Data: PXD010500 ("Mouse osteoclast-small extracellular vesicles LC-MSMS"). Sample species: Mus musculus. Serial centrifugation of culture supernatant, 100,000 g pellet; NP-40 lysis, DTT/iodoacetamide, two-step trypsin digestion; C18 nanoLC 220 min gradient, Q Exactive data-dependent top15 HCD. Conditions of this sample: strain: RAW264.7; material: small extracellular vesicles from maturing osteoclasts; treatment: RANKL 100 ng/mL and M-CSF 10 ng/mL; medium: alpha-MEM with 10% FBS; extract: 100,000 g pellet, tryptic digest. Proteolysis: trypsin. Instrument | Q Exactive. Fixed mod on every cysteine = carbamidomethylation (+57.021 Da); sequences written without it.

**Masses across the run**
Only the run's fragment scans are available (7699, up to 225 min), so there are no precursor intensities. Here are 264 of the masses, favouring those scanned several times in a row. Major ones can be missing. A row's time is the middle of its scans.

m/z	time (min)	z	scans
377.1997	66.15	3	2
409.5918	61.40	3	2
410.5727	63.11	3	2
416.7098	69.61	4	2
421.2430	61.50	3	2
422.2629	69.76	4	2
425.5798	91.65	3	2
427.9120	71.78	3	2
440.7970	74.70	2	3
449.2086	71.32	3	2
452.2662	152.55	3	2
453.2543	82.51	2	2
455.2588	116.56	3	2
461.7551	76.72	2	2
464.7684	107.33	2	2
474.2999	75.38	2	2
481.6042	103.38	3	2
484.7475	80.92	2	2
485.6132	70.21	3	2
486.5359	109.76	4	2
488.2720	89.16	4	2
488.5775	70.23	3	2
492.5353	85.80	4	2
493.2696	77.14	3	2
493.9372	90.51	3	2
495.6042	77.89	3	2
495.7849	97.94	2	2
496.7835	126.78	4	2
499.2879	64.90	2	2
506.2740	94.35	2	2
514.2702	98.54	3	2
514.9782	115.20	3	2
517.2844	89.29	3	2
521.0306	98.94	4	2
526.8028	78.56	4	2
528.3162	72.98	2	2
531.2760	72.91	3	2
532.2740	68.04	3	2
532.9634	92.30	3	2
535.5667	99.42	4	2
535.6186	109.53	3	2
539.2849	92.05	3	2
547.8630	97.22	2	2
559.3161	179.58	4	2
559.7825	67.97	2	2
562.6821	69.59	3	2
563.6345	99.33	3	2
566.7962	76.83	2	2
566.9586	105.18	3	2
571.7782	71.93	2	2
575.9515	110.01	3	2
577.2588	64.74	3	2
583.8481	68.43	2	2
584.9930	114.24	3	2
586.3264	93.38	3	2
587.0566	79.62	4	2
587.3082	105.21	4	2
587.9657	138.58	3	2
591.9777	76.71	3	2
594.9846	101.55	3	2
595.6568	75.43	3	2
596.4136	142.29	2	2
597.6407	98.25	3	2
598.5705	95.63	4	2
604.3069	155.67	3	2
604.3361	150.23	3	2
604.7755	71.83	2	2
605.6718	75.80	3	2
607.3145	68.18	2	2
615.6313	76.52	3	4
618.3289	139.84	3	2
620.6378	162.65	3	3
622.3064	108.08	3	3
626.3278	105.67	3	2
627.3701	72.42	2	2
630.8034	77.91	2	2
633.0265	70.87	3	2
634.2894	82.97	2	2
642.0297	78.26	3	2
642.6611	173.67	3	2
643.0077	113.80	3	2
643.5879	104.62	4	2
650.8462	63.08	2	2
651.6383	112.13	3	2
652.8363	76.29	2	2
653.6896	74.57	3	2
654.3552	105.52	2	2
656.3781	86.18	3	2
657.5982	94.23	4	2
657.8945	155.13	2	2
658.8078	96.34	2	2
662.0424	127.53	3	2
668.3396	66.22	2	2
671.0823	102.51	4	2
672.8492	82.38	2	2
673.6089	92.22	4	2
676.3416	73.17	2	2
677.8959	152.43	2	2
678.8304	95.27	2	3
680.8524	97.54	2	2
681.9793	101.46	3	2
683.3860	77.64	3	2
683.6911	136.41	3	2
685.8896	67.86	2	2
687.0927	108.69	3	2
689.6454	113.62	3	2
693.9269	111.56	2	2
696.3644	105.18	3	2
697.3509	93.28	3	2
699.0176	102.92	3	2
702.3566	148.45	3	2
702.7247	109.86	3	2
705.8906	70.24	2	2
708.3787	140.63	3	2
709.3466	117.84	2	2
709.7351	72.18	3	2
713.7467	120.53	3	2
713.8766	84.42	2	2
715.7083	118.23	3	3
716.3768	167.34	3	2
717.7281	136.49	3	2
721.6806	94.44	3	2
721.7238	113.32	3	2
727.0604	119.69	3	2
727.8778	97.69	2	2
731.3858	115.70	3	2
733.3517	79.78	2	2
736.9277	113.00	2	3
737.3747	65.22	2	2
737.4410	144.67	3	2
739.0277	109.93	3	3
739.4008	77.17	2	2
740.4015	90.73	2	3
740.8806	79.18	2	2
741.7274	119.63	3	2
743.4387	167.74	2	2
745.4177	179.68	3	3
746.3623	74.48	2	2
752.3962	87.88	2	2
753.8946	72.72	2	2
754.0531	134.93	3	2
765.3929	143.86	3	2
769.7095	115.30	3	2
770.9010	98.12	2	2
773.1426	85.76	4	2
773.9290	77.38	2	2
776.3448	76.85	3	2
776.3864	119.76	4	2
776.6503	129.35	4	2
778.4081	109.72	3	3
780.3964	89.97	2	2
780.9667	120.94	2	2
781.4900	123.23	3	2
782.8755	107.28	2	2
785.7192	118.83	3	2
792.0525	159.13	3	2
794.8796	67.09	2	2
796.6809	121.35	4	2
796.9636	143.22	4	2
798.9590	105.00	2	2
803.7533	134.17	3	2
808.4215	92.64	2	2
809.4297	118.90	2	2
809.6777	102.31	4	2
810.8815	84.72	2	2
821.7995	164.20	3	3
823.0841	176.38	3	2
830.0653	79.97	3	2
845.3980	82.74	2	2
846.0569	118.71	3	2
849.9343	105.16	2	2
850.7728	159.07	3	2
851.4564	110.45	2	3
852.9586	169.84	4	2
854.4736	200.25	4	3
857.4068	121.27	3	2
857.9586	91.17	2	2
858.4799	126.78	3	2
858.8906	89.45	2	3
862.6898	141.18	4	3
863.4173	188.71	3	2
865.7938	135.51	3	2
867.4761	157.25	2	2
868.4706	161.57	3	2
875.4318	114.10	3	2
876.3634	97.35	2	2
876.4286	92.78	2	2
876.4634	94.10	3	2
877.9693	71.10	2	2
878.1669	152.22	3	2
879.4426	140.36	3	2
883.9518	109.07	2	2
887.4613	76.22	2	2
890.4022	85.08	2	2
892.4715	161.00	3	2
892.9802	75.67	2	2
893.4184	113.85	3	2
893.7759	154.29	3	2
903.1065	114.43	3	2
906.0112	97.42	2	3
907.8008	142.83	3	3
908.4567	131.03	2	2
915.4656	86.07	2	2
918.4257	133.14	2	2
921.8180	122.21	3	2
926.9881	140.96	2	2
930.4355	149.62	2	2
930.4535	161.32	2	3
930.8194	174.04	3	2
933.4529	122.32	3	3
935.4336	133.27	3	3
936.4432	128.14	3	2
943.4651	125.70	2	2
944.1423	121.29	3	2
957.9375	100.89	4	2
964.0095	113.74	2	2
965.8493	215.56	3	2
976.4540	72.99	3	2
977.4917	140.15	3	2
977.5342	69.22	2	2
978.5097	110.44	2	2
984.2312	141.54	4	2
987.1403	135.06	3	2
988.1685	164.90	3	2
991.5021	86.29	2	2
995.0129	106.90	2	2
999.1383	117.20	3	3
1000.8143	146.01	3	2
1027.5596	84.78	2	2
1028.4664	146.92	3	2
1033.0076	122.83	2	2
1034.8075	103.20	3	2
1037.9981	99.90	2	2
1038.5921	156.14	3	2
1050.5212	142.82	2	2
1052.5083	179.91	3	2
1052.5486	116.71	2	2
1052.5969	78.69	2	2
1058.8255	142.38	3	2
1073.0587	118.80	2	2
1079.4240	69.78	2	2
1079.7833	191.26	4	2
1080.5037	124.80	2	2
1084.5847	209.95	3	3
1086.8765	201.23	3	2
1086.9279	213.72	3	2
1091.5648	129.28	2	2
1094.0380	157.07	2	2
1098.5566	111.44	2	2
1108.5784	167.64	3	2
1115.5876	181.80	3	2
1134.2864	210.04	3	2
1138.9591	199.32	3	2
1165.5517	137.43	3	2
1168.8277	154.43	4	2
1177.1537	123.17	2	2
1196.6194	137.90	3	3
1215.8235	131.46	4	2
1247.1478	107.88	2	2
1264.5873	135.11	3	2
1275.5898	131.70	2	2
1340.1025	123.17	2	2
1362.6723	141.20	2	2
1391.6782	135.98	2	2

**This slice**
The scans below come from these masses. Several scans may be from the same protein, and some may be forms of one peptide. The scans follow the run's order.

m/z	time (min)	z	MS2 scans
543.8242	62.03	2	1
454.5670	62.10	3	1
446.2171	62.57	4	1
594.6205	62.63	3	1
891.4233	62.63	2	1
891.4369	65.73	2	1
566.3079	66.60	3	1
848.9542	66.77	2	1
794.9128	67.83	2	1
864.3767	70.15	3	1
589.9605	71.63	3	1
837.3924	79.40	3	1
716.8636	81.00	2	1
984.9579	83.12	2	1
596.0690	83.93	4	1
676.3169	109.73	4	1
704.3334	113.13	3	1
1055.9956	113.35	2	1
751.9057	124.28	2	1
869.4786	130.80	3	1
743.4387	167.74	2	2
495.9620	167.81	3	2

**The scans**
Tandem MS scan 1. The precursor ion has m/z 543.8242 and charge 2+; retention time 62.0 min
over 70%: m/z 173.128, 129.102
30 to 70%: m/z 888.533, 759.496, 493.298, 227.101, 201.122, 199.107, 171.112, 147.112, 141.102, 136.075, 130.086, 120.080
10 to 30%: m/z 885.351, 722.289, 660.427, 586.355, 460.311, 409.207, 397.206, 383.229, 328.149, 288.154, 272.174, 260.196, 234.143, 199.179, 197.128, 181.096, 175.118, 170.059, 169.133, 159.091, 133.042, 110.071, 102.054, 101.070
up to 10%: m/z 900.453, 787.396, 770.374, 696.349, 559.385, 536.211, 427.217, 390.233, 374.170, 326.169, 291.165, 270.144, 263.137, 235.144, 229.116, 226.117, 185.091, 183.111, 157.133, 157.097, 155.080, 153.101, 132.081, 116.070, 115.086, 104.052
Putative peptide: TPEVTVSIIK
Certainty: firm
Alternative assignments: none
Protein: U3 small nucleolar RNA-associated protein 15 homolog (Utp15, Q8C7V3)
Peak labels:
Imm-E	102.054
y1-H2O	129.102
y1-NH3	130.086
y1	147.112
a2	171.112
b2-H2O	181.096
b2	199.107
y2	260.196
internal TVS-H2O	270.144
internal TVS	288.154
internal PEV	326.169
b3	328.149
b4-H2O	409.207
b4	427.217
y4	460.311
y9^2	493.298
y5	559.385
y6	660.427
b7-H2O	696.349
y7	759.496
y8	888.533

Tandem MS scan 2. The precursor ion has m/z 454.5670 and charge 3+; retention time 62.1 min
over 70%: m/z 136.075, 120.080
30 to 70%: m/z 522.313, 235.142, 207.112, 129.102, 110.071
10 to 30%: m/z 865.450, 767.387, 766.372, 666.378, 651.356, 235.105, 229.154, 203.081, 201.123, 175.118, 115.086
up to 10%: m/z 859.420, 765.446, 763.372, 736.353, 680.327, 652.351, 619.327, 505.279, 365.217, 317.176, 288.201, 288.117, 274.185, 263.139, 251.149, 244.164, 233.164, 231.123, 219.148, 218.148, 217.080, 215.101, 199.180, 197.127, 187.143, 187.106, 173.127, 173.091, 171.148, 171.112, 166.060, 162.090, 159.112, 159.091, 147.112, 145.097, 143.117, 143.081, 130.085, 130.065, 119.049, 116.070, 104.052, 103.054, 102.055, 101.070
Putative peptide: YVSFVDEPHIR
Certainty: firm
Alternative assignments: none
Protein: P2X purinoceptor 7 (P2rx7, Q9Z1M0)
Peak labels:
Imm-E	102.055
Imm-H	110.071
Imm-F	120.080
Imm-Y	136.075
internal VS-CO	159.112
y1	175.118
internal VS	187.106
internal SF-CO	207.112
internal VD	215.101
internal SF	235.105
a2	235.142
internal HI	251.149
b2	263.139
y2	288.201
y5-H2O^2	317.176
y4-NH3	505.279
y4	522.313
y5	651.356
y6	766.372
y7	865.450

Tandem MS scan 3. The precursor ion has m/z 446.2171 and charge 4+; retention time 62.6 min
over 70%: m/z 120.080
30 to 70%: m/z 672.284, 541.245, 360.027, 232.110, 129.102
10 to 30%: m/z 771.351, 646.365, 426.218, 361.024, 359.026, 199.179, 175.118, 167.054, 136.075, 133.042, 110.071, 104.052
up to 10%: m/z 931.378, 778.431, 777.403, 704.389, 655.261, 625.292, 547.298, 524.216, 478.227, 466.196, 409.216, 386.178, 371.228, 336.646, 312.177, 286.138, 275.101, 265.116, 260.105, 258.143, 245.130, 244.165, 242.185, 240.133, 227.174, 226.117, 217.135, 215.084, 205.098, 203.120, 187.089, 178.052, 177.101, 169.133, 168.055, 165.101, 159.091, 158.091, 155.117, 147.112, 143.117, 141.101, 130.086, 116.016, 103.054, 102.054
Putative peptide: LLKEYGFCVMDNHR
Certainty: firm
Alternative assignments: none
Protein: DNA topoisomerase 1 (Top1, Q04750)
Peak labels:
Imm-E	102.054
Imm-M	104.052
Imm-H	110.071
Imm-F	120.080
Imm-C(cam)	133.042
Imm-Y	136.075
y1-NH3	158.091
b3-H2O^2	169.133
y1	175.118
a2	199.179
y3-NH3^2	205.098
b2	227.174
internal CV-CO	232.110
internal KE-H2O	240.133
internal LK	242.185
internal KE	258.143
internal CV	260.105
y2	312.177
y5^2	336.646
internal LKE	371.228
y6^2	386.178
y3	426.218
y7^2	466.196
internal KEYG	478.227
y4-NH3	524.216
y4	541.245
y5-NH3	655.261
y5	672.284
b6	704.389
y6	771.351
y7	931.378

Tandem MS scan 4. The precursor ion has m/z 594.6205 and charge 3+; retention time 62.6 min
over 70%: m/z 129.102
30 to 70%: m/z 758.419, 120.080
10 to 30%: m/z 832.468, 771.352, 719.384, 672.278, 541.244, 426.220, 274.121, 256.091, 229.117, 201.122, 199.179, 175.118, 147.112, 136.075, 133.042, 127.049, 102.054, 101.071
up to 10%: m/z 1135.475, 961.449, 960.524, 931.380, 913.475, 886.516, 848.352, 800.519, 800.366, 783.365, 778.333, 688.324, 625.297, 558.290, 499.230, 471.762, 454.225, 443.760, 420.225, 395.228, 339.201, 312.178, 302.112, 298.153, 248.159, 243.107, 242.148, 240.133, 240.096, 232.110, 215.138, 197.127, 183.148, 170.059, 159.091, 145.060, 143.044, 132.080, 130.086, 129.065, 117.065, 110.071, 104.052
Same neutral mass as scan 3, in a different charge state and at about the same time. Shared peaks include scan 3's y1, y2, y3, y4, y5, y6 and y7.
Putative peptide: LLKEYGFCVMDNHR
Certainty: firm
Alternative assignments: none
Protein: DNA topoisomerase 1 (Top1, Q04750)
Peak labels:
Imm-E	102.054
Imm-M	104.052
Imm-H	110.071
Imm-F	120.080
Imm-C(cam)	133.042
Imm-Y	136.075
y1	175.118
a2	199.179
y2	312.178
y3	426.220
y4	541.244
y5	672.278
y6	771.352
y12^2	778.333
y7	931.380
y9	1135.475

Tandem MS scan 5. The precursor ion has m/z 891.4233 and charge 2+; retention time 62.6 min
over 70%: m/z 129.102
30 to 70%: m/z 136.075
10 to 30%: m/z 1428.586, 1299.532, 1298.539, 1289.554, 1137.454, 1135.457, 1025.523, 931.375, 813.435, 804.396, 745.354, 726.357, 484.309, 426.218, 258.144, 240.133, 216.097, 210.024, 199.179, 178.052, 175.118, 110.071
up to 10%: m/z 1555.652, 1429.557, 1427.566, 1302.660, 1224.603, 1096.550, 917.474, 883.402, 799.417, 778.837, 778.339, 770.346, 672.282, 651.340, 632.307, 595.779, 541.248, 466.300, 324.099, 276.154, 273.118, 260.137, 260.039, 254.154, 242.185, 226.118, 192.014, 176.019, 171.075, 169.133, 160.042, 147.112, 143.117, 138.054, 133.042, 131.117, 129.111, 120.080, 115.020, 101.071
The same neutral mass as scan 3, at another charge and at about the same time. The peaks in common include that scan's y1, y3, y4, y5 and y7.
Putative peptide: LLKEYGFCVMDNHR
Certainty: firm
Alternative assignments: none
Protein: DNA topoisomerase 1 (Top1, Q04750)
Peak labels:
Imm-H	110.071
Imm-F	120.080
Imm-R	129.111
Imm-C(cam)	133.042
Imm-Y	136.075
y1	175.118
a2	199.179
y3	426.218
b4-H2O	466.300
b4	484.309
y4	541.248
y5	672.282
y12^2	778.339
y12^2 M+1	778.837
y7	931.375
y9	1135.457
y10	1298.539
y10 M+1	1299.532
y11	1427.566
y12	1555.652

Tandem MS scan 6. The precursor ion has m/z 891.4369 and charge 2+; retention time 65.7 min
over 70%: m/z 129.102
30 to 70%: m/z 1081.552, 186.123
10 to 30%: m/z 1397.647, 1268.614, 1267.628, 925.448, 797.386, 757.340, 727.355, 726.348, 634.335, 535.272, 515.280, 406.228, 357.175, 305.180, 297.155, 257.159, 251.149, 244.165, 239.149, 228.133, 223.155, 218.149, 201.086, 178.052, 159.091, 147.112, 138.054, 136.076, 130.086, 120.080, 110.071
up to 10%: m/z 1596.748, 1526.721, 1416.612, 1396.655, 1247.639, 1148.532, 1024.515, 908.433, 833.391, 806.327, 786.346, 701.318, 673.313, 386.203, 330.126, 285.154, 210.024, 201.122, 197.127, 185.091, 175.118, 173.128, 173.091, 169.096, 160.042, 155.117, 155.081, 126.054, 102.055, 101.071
Putative peptide: GKAEEWGVQYVETSAK
Certainty: firm
Alternative assignments: none
Protein: Ras-related protein Ral-B (Ralb, Q9JIW9)
Peak labels:
Imm-Q	101.071
Imm-E	102.055
y1-H2O	129.102
y1-NH3	130.086
Imm-Y	136.076
y1	147.112
Imm-W	159.091
b2-NH3	169.096
internal AE-CO	173.091
b2	186.123
internal AE	201.086
y2-NH3	201.122
y2	218.149
internal VQ	228.133
b3-H2O	239.149
b3	257.159
internal GVQ	285.154
y3	305.180
internal AEE	330.126
b4	386.203
y4	406.228
y5	535.272
y6	634.335
b6	701.318
y8-NH3	908.433
y8	925.448
y9	1024.515
y10	1081.552
b10	1148.532
y11	1267.628
y12	1396.655
y12 M+1	1397.647
y14	1596.748

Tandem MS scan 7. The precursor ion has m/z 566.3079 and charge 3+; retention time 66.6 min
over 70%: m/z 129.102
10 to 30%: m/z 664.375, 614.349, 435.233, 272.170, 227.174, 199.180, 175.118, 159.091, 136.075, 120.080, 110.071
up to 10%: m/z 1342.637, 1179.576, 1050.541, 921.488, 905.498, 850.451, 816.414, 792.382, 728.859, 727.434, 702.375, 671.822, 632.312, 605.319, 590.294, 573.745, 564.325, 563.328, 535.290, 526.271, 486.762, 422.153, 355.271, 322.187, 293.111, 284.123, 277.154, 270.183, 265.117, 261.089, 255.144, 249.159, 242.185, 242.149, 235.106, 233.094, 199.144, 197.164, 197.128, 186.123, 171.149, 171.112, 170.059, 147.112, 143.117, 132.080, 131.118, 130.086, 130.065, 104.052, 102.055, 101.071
Putative peptide: LKIYEEAWTKYPR
Certainty: firm
Alternative assignments: none
Protein: N-alpha-acetyltransferase 15, NatA auxiliary subunit (Naa15, Q80UM3)
Peak labels:
Imm-E	102.055
Imm-Y	136.075
Imm-W	159.091
y1	175.118
b2	242.185
y2-NH3	255.144
y2	272.170
b3	355.271
internal YEE	422.153
y3	435.233
y4	563.328
y9^2	590.294
y5	664.375
y10^2	671.822
y6	850.451
y7	921.488
y8	1050.541
y9	1179.576
y10	1342.637

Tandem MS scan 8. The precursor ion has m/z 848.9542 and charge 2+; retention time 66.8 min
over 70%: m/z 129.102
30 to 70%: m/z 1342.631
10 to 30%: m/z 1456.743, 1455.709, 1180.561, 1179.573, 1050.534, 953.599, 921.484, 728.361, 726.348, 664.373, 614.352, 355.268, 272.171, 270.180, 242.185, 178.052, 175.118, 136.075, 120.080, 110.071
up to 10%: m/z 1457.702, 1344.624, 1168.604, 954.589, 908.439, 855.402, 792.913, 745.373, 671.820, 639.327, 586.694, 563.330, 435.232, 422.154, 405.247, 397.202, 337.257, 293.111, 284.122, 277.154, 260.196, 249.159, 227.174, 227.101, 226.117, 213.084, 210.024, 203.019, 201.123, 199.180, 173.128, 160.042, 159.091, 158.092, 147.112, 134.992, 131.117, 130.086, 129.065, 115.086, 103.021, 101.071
The same neutral mass as scan 7, at another charge and at about the same time. Recurring here: scan 7's y3, y4, y5, y7, y8, y9, y10 and y10^2.
Putative peptide: LKIYEEAWTKYPR
Certainty: firm
Alternative assignments: none
Protein: N-alpha-acetyltransferase 15, NatA auxiliary subunit (Naa15, Q80UM3)
Peak labels:
Imm-Y	136.075
y1-NH3	158.092
Imm-W	159.091
y1	175.118
b2	242.185
internal IY-CO	249.159
y2	272.171
internal IY	277.154
internal YE	293.111
b3-H2O	337.257
b3	355.268
internal KIY	405.247
internal YEE	422.154
y3	435.232
y4	563.330
y5	664.373
y10^2	671.820
y11^2	728.361
y7	921.484
y8	1050.534
y9	1179.573
y10	1342.631
y11	1455.709

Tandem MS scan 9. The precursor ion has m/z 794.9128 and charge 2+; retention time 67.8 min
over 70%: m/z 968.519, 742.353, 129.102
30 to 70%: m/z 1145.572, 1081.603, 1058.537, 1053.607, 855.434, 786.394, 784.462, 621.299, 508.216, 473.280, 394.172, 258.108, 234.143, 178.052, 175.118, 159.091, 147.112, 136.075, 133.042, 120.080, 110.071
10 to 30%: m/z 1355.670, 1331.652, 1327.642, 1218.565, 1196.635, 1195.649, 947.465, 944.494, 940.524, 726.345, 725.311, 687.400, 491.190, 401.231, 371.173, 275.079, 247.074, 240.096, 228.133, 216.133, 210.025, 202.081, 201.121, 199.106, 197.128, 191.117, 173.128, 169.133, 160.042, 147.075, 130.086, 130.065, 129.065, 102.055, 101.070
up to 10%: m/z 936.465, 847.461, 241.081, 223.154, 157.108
Putative peptide: RIMPEDIIINCSK
Certainty: firm
Alternative assignments: none
Protein: DNA topoisomerase 1 (Top1, Q04750)
Peak labels:
Imm-E	102.055
y1-H2O	129.102
y1-NH3	130.086
Imm-C(cam)	133.042
y1	147.112
y2-H2O	216.133
y2	234.143
y3	394.172
b3	401.231
y4-NH3	491.190
y4	508.216
y5	621.299
b6	742.353
precursor-NH3^2	786.394
y7	847.461
b7	855.434
a8	940.524
b8	968.519
a9	1053.607
b9	1081.603
b10	1195.649
b11	1355.670
Apparently also in the isolation window: EQWSNCPTIGQIR (2+), giving y1 175.118, b2 258.108, y4 473.280, y7 784.462, y8 944.494, y9 1058.537, y10 1145.572, y11 1331.652

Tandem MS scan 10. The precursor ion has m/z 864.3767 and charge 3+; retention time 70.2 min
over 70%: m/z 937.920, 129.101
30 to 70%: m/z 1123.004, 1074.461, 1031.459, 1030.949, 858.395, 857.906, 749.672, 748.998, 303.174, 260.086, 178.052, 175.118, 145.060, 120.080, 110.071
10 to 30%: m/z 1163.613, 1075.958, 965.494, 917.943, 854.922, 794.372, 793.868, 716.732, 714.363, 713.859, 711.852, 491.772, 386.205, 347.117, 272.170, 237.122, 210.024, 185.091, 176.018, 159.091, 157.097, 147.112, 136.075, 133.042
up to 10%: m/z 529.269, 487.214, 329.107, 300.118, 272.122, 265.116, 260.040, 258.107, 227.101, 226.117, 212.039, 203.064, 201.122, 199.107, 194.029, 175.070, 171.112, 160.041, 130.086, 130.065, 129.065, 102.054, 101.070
Putative peptide: SGDSPSWCQCGNCLPSRLPEQR
Certainty: firm
Alternative assignments: none
Protein: P2X purinoceptor 7 (P2rx7, Q9Z1M0)
Peak labels:
Imm-Q	101.070
Imm-E	102.054
Imm-C(cam)	133.042
b2	145.060
Imm-W	159.091
y1	175.118
b3	260.086
internal SPS	272.122
internal DSP	300.118
y2	303.174
b4-H2O	329.107
b4	347.117
y8^2	491.772
y4	529.269
y12^2	713.859
y12^2 M+1	714.363
y13^2	793.868
y14^2	857.906
y15^2	937.920
y16^2	1030.949
y16^2 M+1	1031.459
y17^2	1074.461
y18^2	1123.004

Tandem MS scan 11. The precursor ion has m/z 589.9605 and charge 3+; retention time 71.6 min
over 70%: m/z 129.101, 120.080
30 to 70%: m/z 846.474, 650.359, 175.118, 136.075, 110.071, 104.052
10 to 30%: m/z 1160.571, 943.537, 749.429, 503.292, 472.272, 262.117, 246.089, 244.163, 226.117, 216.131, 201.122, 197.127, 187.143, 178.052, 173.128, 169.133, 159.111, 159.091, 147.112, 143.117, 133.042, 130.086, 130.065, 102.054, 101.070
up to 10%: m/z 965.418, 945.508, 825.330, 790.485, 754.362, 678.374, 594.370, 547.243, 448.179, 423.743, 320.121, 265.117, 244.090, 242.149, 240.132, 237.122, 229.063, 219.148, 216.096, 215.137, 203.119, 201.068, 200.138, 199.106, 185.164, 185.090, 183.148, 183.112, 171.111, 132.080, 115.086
Putative peptide: MNFSKGCPPVFNTLR
Certainty: firm
Alternative assignments: none
Protein: N-alpha-acetyltransferase 15, NatA auxiliary subunit (Naa15, Q80UM3)
Peak labels:
Imm-M	104.052
Imm-F	120.080
Imm-C(cam)	133.042
y1	175.118
b2-NH3	229.063
b2	246.089
y7^2	423.743
y8^2	472.272
y4	503.292
y5	650.359
y6	749.429
b7	825.330
y7	846.474
y8	943.537
y10	1160.571

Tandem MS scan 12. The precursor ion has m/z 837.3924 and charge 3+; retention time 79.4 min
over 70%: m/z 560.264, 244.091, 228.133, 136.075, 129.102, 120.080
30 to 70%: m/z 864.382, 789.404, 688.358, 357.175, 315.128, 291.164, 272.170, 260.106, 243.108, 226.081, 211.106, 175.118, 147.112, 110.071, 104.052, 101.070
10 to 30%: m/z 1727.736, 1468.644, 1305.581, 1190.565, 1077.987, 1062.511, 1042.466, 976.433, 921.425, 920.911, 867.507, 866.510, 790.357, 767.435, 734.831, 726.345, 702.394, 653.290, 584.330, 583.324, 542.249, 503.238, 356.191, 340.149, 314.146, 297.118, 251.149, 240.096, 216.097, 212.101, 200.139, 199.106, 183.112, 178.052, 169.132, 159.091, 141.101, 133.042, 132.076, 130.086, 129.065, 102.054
Putative peptide: INEANQLMQYDQCLTKGPDGSK
Certainty: firm
Alternative assignments: none
Protein: N-acetylgalactosaminyltransferase 7 (Galnt7, Q80VA0)
Peak labels:
Imm-Q	101.070
Imm-E	102.054
Imm-M	104.052
y1-H2O	129.102
y1-NH3	130.086
Imm-C(cam)	133.042
Imm-Y	136.075
y1	147.112
a2	200.139
b2-NH3	211.106
internal NE-CO	216.097
internal NE-H2O	226.081
b2	228.133
internal NQ	243.108
internal NE	244.091
internal MQ	260.106
y3	291.164
internal NEA-H2O	297.118
internal ANQ	314.146
internal NEA	315.128
b3-NH3	340.149
internal NQL	356.191
b3	357.175
y5	503.238
b5	542.249
y6	560.264
b6-NH3	653.290
y7	688.358
y13^2	734.831
y8	789.404
y14-NH3^2	790.357
y15^2	864.382
y16^2	920.911
y17-NH3^2	976.433
y10	1062.511
y11	1190.565
y12	1305.581
y13	1468.644
y15	1727.736

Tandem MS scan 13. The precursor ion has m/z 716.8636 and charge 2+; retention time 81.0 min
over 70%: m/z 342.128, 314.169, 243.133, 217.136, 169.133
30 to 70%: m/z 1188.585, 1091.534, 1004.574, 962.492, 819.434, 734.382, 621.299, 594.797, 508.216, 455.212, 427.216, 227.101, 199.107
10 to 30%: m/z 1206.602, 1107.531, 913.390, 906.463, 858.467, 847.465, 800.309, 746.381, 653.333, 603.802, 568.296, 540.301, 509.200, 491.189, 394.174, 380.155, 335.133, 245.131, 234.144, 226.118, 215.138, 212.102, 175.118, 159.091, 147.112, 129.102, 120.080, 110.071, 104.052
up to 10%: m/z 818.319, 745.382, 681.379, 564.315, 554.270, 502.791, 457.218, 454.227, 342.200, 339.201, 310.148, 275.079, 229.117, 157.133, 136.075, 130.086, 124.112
Relative to scan 9, the neutral mass is about 156.10 Da lighter. The peaks in common include scan 9's y1, y2, y3, y4, y5 and y7. Moved by the same mass: that scan's b3 to 245.131 (b2 here).
Putative peptide: IMPEDIIINCSK
Certainty: firm
Alternative assignments: none
Protein: DNA topoisomerase 1 (Top1, Q04750)
Peak labels:
Imm-M	104.052
y1-H2O	129.102
y1-NH3	130.086
y1	147.112
a2	217.136
y2	234.144
b2	245.131
internal PED	342.128
internal DII	342.200
y3	394.174
internal PEDI	455.212
y4-NH3	491.189
y4	508.216
internal PEDII	568.296
y10^2	594.797
y5	621.299
internal PEDIII	681.379
y6	734.382
y7	847.465
y8	962.492
y9	1091.534
y10	1188.585

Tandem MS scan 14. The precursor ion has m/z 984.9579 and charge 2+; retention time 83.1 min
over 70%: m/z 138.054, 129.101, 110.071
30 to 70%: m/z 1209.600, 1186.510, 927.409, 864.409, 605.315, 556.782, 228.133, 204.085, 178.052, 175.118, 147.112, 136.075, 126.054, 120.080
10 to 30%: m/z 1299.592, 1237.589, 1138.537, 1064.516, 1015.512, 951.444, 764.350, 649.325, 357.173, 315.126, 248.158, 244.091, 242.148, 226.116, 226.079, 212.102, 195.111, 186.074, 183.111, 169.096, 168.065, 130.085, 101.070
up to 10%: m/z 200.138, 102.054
Compared with scan 12, the neutral mass is about 541.25 Da lighter. Recurring here: scan 12's b2, b3 and y1. Moved by the same mass: that scan's y11 to 649.325 (y5 here), y13 to 927.409 (y7 here).
Putative peptide: INEANQLMQYDQCLTK
Certainty: firm
Alternative assignments: none
Protein: N-acetylgalactosaminyltransferase 7 (Galnt7, Q80VA0)
Peak labels:
Imm-Q	101.070
Imm-E	102.054
y1-H2O	129.101
y1-NH3	130.085
Imm-Y	136.075
y1	147.112
a2	200.138
b2	228.133
y2	248.158
internal NEA	315.126
b3	357.173
y5	649.325
y6	764.350
y7	927.409
y9	1186.510
y10	1299.592

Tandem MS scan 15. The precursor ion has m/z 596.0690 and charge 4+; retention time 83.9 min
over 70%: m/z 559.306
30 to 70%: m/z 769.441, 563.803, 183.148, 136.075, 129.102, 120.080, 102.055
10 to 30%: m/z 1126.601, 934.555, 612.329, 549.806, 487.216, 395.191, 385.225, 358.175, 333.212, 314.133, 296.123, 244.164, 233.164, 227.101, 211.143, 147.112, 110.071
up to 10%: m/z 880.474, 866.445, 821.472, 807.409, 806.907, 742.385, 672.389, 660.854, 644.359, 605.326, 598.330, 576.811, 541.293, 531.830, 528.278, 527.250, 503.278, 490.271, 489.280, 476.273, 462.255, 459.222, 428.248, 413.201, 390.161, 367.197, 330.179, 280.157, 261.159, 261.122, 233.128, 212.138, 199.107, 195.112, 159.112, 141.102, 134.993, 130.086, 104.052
Putative peptide: FLEHKGPVFAPPYEPLPESVK
Certainty: firm
Alternative assignments: none
Protein: DNA topoisomerase 1 (Top1, Q04750)
Peak labels:
Imm-E	102.055
Imm-H	110.071
Imm-F	120.080
y1-H2O	129.102
y1-NH3	130.086
Imm-Y	136.075
y1	147.112
internal PL-CO	183.148
internal PP	195.112
internal EP-CO	199.107
internal PL	211.143
internal EP	227.101
internal PY-CO	233.128
a2	233.164
internal PY	261.122
b2	261.159
y5^2	280.157
internal PES-H2O	296.123
internal PES	314.133
y3	333.212
internal PPY	358.175
y7^2	385.225
internal PYE	390.161
internal PESV	413.201
y4	462.255
internal PPYE	487.216
y5-H2O	541.293
y5	559.306
b10^2	563.803
b11^2	612.329
b12^2	660.854
y6	672.389
b13^2	742.385
y7	769.441
b14^2	806.907
b14^2 M+1	807.409
y8-H2O	880.474
b10	1126.601

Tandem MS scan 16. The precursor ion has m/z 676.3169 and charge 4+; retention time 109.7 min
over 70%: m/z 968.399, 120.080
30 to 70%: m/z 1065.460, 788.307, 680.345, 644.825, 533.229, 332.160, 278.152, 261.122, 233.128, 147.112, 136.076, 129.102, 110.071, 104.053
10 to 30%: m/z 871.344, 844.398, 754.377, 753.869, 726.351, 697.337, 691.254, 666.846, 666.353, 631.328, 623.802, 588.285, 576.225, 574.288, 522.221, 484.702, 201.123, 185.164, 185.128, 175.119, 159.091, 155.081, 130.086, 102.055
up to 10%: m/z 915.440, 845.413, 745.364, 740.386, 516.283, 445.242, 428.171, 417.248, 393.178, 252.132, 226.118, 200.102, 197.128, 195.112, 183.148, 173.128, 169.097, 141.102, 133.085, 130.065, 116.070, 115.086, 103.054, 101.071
Putative peptide: ASCHKLFPYALAFMPPGYEEDMK
Certainty: firm
Alternative assignments: none
Protein: N-alpha-acetyltransferase 15, NatA auxiliary subunit (Naa15, Q80UM3)
Peak labels:
Imm-E	102.055
Imm-M	104.053
Imm-H	110.071
Imm-F	120.080
y1-H2O	129.102
y1-NH3	130.086
Imm-Y	136.076
y1	147.112
internal PG	155.081
internal AL	185.128
internal PP	195.112
internal PPG	252.132
y2-NH3	261.122
y2	278.152
internal PYA	332.160
y3	393.178
internal PYAL	445.242
y8^2	484.702
internal PYALA	516.283
y4	522.221
y9^2	533.229
internal PGYEE	576.225
b10^2	588.285
b11^2	644.825
b12^2	680.345
internal PGYEED	691.254
b6	697.337
b13-NH3^2	745.364
y7	871.344
y8	968.399
y9	1065.460

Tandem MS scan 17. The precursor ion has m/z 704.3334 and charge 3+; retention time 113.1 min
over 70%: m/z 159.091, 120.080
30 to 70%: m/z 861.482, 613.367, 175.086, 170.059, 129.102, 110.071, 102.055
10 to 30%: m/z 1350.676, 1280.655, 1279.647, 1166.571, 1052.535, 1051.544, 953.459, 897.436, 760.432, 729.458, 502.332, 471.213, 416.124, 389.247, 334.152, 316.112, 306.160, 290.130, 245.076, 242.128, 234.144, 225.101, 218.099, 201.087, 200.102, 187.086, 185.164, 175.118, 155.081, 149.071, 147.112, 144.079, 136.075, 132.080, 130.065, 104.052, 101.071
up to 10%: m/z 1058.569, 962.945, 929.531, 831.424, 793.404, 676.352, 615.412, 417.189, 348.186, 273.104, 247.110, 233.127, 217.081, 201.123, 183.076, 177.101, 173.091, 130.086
Putative peptide: WMDEAQALDTADRFINSK
Certainty: firm
Alternative assignments: none
Protein: N-alpha-acetyltransferase 15, NatA auxiliary subunit (Naa15, Q80UM3)
Peak labels:
Imm-Q	101.071
Imm-E	102.055
Imm-M	104.052
Imm-F	120.080
y1-H2O	129.102
y1-NH3	130.086
y1	147.112
Imm-W	159.091
y2	234.144
a2	290.130
internal DEA	316.112
y3	348.186
y15-NH3^2	831.424
y16^2	897.436
y17^2	962.945
y9	1051.544
y10	1166.571
y11	1279.647
y11 M+1	1280.655
y12	1350.676

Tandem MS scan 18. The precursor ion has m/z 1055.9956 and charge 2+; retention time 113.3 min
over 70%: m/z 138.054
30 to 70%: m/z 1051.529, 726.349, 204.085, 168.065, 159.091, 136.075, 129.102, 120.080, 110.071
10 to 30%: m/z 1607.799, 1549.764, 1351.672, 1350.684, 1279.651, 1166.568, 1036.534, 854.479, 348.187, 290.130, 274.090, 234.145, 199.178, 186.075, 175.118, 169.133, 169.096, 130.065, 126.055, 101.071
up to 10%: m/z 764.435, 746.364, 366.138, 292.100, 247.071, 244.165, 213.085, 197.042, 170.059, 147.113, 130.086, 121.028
The same neutral mass as scan 17, in a different charge state and at about the same time. The peaks in common include scan 17's y1, y2, y3, y9, y10, y11 and y12.
Putative peptide: WMDEAQALDTADRFINSK
Certainty: good
Alternative assignments: none
Protein: N-alpha-acetyltransferase 15, NatA auxiliary subunit (Naa15, Q80UM3)
Peak labels:
Imm-Q	101.071
Imm-F	120.080
y1-H2O	129.102
y1-NH3	130.086
y1	147.113
Imm-W	159.091
y2	234.145
a2	290.130
y3	348.187
y6	764.435
y9	1051.529
y10	1166.568
y11	1279.651
y12	1350.684
y14	1549.764

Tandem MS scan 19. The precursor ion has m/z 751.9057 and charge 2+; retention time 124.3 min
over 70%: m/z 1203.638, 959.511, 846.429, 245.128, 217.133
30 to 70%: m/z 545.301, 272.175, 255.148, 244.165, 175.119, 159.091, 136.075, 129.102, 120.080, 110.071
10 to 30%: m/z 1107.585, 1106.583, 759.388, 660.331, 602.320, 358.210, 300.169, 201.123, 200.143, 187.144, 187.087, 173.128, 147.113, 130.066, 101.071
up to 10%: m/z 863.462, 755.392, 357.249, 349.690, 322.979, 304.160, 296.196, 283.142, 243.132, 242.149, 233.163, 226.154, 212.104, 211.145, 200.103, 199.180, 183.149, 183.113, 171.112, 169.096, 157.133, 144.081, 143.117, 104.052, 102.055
Putative peptide: WLPFLSVDQLER
Certainty: firm
Alternative assignments: none
Protein: C-C chemokine receptor type 1 (Ccr1, P51675)
Peak labels:
Imm-Q	101.071
Imm-E	102.055
Imm-F	120.080
Imm-W	159.091
internal LS-CO	173.128
y1	175.119
internal LS-H2O	183.113
internal LP-CO	183.149
internal LS	201.123
internal LP	211.145
internal PF-CO	217.133
internal QL	242.149
internal LE	243.132
internal PF	245.128
a2	272.175
b2	300.169
y2	304.160
internal LPF	358.210
y4	545.301
y10^2	602.320
y5	660.331
y6	759.388
y7	846.429
y8	959.511
y9	1106.583
y9 M+1	1107.585
y10	1203.638

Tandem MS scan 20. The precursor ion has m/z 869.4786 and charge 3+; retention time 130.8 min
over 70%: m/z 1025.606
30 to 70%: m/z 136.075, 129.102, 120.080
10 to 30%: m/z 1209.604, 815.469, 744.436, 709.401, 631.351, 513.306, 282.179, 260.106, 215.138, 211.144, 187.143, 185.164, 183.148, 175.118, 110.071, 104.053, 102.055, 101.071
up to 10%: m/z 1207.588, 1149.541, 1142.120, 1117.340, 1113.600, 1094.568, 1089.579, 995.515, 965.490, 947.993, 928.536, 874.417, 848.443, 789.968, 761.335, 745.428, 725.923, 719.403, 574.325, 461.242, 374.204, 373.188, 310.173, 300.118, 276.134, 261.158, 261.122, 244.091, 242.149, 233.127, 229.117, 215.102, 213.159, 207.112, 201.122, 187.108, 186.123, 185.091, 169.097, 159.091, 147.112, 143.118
Putative peptide: SKGIAYVEFVDVSSVPLAIGLTGQR
Certainty: firm
Alternative assignments: none
Protein: RNA-binding protein 39 (Rbm39, Q8VH51)
Peak labels:
Imm-Q	101.071
Imm-E	102.055
Imm-F	120.080
Imm-Y	136.075
internal VS-H2O	169.097
y1	175.118
internal PL-CO	183.148
internal KG	186.123
internal VS	187.108
internal LT-CO	187.143
internal VE-CO	201.122
internal PL	211.144
internal VD	215.102
internal LT	215.138
internal VE	229.117
internal GIA	242.149
internal PLA	282.179
y4	461.242
y10^2	513.306
y5	574.325
y6	631.351
b7	719.403
y7	744.436
y8	815.469
b8	848.443
y9	928.536
b9	995.515
y10	1025.606
b10	1094.568
b11	1209.604

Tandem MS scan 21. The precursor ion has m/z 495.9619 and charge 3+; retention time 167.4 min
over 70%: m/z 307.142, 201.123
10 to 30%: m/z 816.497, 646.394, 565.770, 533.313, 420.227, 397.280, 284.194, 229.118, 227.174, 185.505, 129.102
Putative peptide: DIASGLIGLLLICK
Certainty: good
Alternative assignments: none
Protein: Coagulation factor V (F5, O88783)
Peak labels:
y1-H2O	129.102
a2	201.123
internal LI	227.174
b2	229.118
internal GLI	284.194
y2	307.142
internal LIGL	397.280
y3	420.227
y4	533.313
y5	646.394
y7	816.497

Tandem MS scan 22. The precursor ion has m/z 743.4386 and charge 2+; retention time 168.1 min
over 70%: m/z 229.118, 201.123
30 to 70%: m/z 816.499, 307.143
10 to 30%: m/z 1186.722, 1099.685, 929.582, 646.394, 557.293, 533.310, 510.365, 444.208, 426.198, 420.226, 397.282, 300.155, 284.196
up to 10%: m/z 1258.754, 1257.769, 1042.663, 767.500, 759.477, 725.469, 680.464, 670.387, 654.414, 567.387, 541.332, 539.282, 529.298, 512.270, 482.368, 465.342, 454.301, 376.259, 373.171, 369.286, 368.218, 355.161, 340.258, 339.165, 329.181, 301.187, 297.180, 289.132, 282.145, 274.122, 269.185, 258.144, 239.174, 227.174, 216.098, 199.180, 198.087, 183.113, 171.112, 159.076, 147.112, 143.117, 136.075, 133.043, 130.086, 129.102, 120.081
The same neutral mass as scan 21, at another charge. Recurring here: that scan's b2, y2, y3, y4, y5 and y7.
Putative peptide: DIASGLIGLLLICK
Certainty: firm
Alternative assignments: none
Protein: Coagulation factor V (F5, O88783)
Peak labels:
y1-H2O	129.102
y1-NH3	130.086
Imm-C(cam)	133.043
internal GL-CO	143.117
y1	147.112
internal AS	159.076
internal GL	171.112
internal ASG-H2O	198.087
internal LI-CO	199.180
a2	201.123
internal ASG	216.098
internal LI	227.174
b2	229.118
internal SGL	258.144
internal IC	274.122
b3-H2O	282.145
internal GLI	284.196
y2-H2O	289.132
b3	300.155
y2	307.143
internal IASG	329.181
internal LLL	340.258
internal LIGL	397.282
y3	420.226
b5-H2O	426.198
b5	444.208
a6	529.298
y4	533.310
b6-H2O	539.282
b6	557.293
y5	646.394
y6	759.477
y7	816.499
y8	929.582
y9	1042.663
y10	1099.685
y11	1186.722

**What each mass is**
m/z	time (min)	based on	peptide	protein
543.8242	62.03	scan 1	TPEVTVSIIK	Utp15
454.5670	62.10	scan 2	YVSFVDEPHIR	P2rx7
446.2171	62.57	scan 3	LLKEYGFCVMDNHR	Top1
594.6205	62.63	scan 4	LLKEYGFCVMDNHR	Top1
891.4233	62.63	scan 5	LLKEYGFCVMDNHR	Top1
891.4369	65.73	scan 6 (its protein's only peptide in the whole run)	GKAEEWGVQYVETSAK	Ralb (rests on one peptide)
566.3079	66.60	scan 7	LKIYEEAWTKYPR	Naa15
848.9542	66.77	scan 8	LKIYEEAWTKYPR	Naa15
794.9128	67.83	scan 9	RIMPEDIIINCSK	Top1
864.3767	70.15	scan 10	SGDSPSWCQCGNCLPSRLPEQR	P2rx7
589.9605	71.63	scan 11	MNFSKGCPPVFNTLR	Naa15
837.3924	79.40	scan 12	INEANQLMQYDQCLTKGPDGSK	Galnt7
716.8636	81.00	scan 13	IMPEDIIINCSK	Top1
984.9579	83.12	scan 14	INEANQLMQYDQCLTK	Galnt7
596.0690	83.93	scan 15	FLEHKGPVFAPPYEPLPESVK	Top1
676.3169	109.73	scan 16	ASCHKLFPYALAFMPPGYEEDMK	Naa15
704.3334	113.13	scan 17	WMDEAQALDTADRFINSK	Naa15
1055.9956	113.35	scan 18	WMDEAQALDTADRFINSK	Naa15
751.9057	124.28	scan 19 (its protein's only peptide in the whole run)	WLPFLSVDQLER	Ccr1 (rests on one peptide)
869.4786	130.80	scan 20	SKGIAYVEFVDVSSVPLAIGLTGQR	Rbm39
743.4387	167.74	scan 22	DIASGLIGLLLICK	F5
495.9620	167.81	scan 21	DIASGLIGLLLICK	F5

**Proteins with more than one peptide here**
- Scans 2 and 10: 2 peptides of P2X purinoceptor 7 (P2rx7, Q9Z1M0). These scans cover residues 400-410 and 470-491 of its 595 residues.
- Scans 3, 4, 5, 9, 13 and 15: 4 peptides of DNA topoisomerase 1 (Top1, Q04750). These scans cover residues 221-241, 336-349 and 378-390 of its 767 residues.
- Scans 7, 8, 11, 16, 17 and 18: 4 peptides of N-alpha-acetyltransferase 15, NatA auxiliary subunit (Naa15, Q80UM3). These scans cover residues 277-289, 316-330, 430-447 and 825-847 of its 865 residues.
- Scans 12 and 14: 2 peptides of N-acetylgalactosaminyltransferase 7 (Galnt7, Q80VA0). These scans cover residues 573-594 of its 657 residues.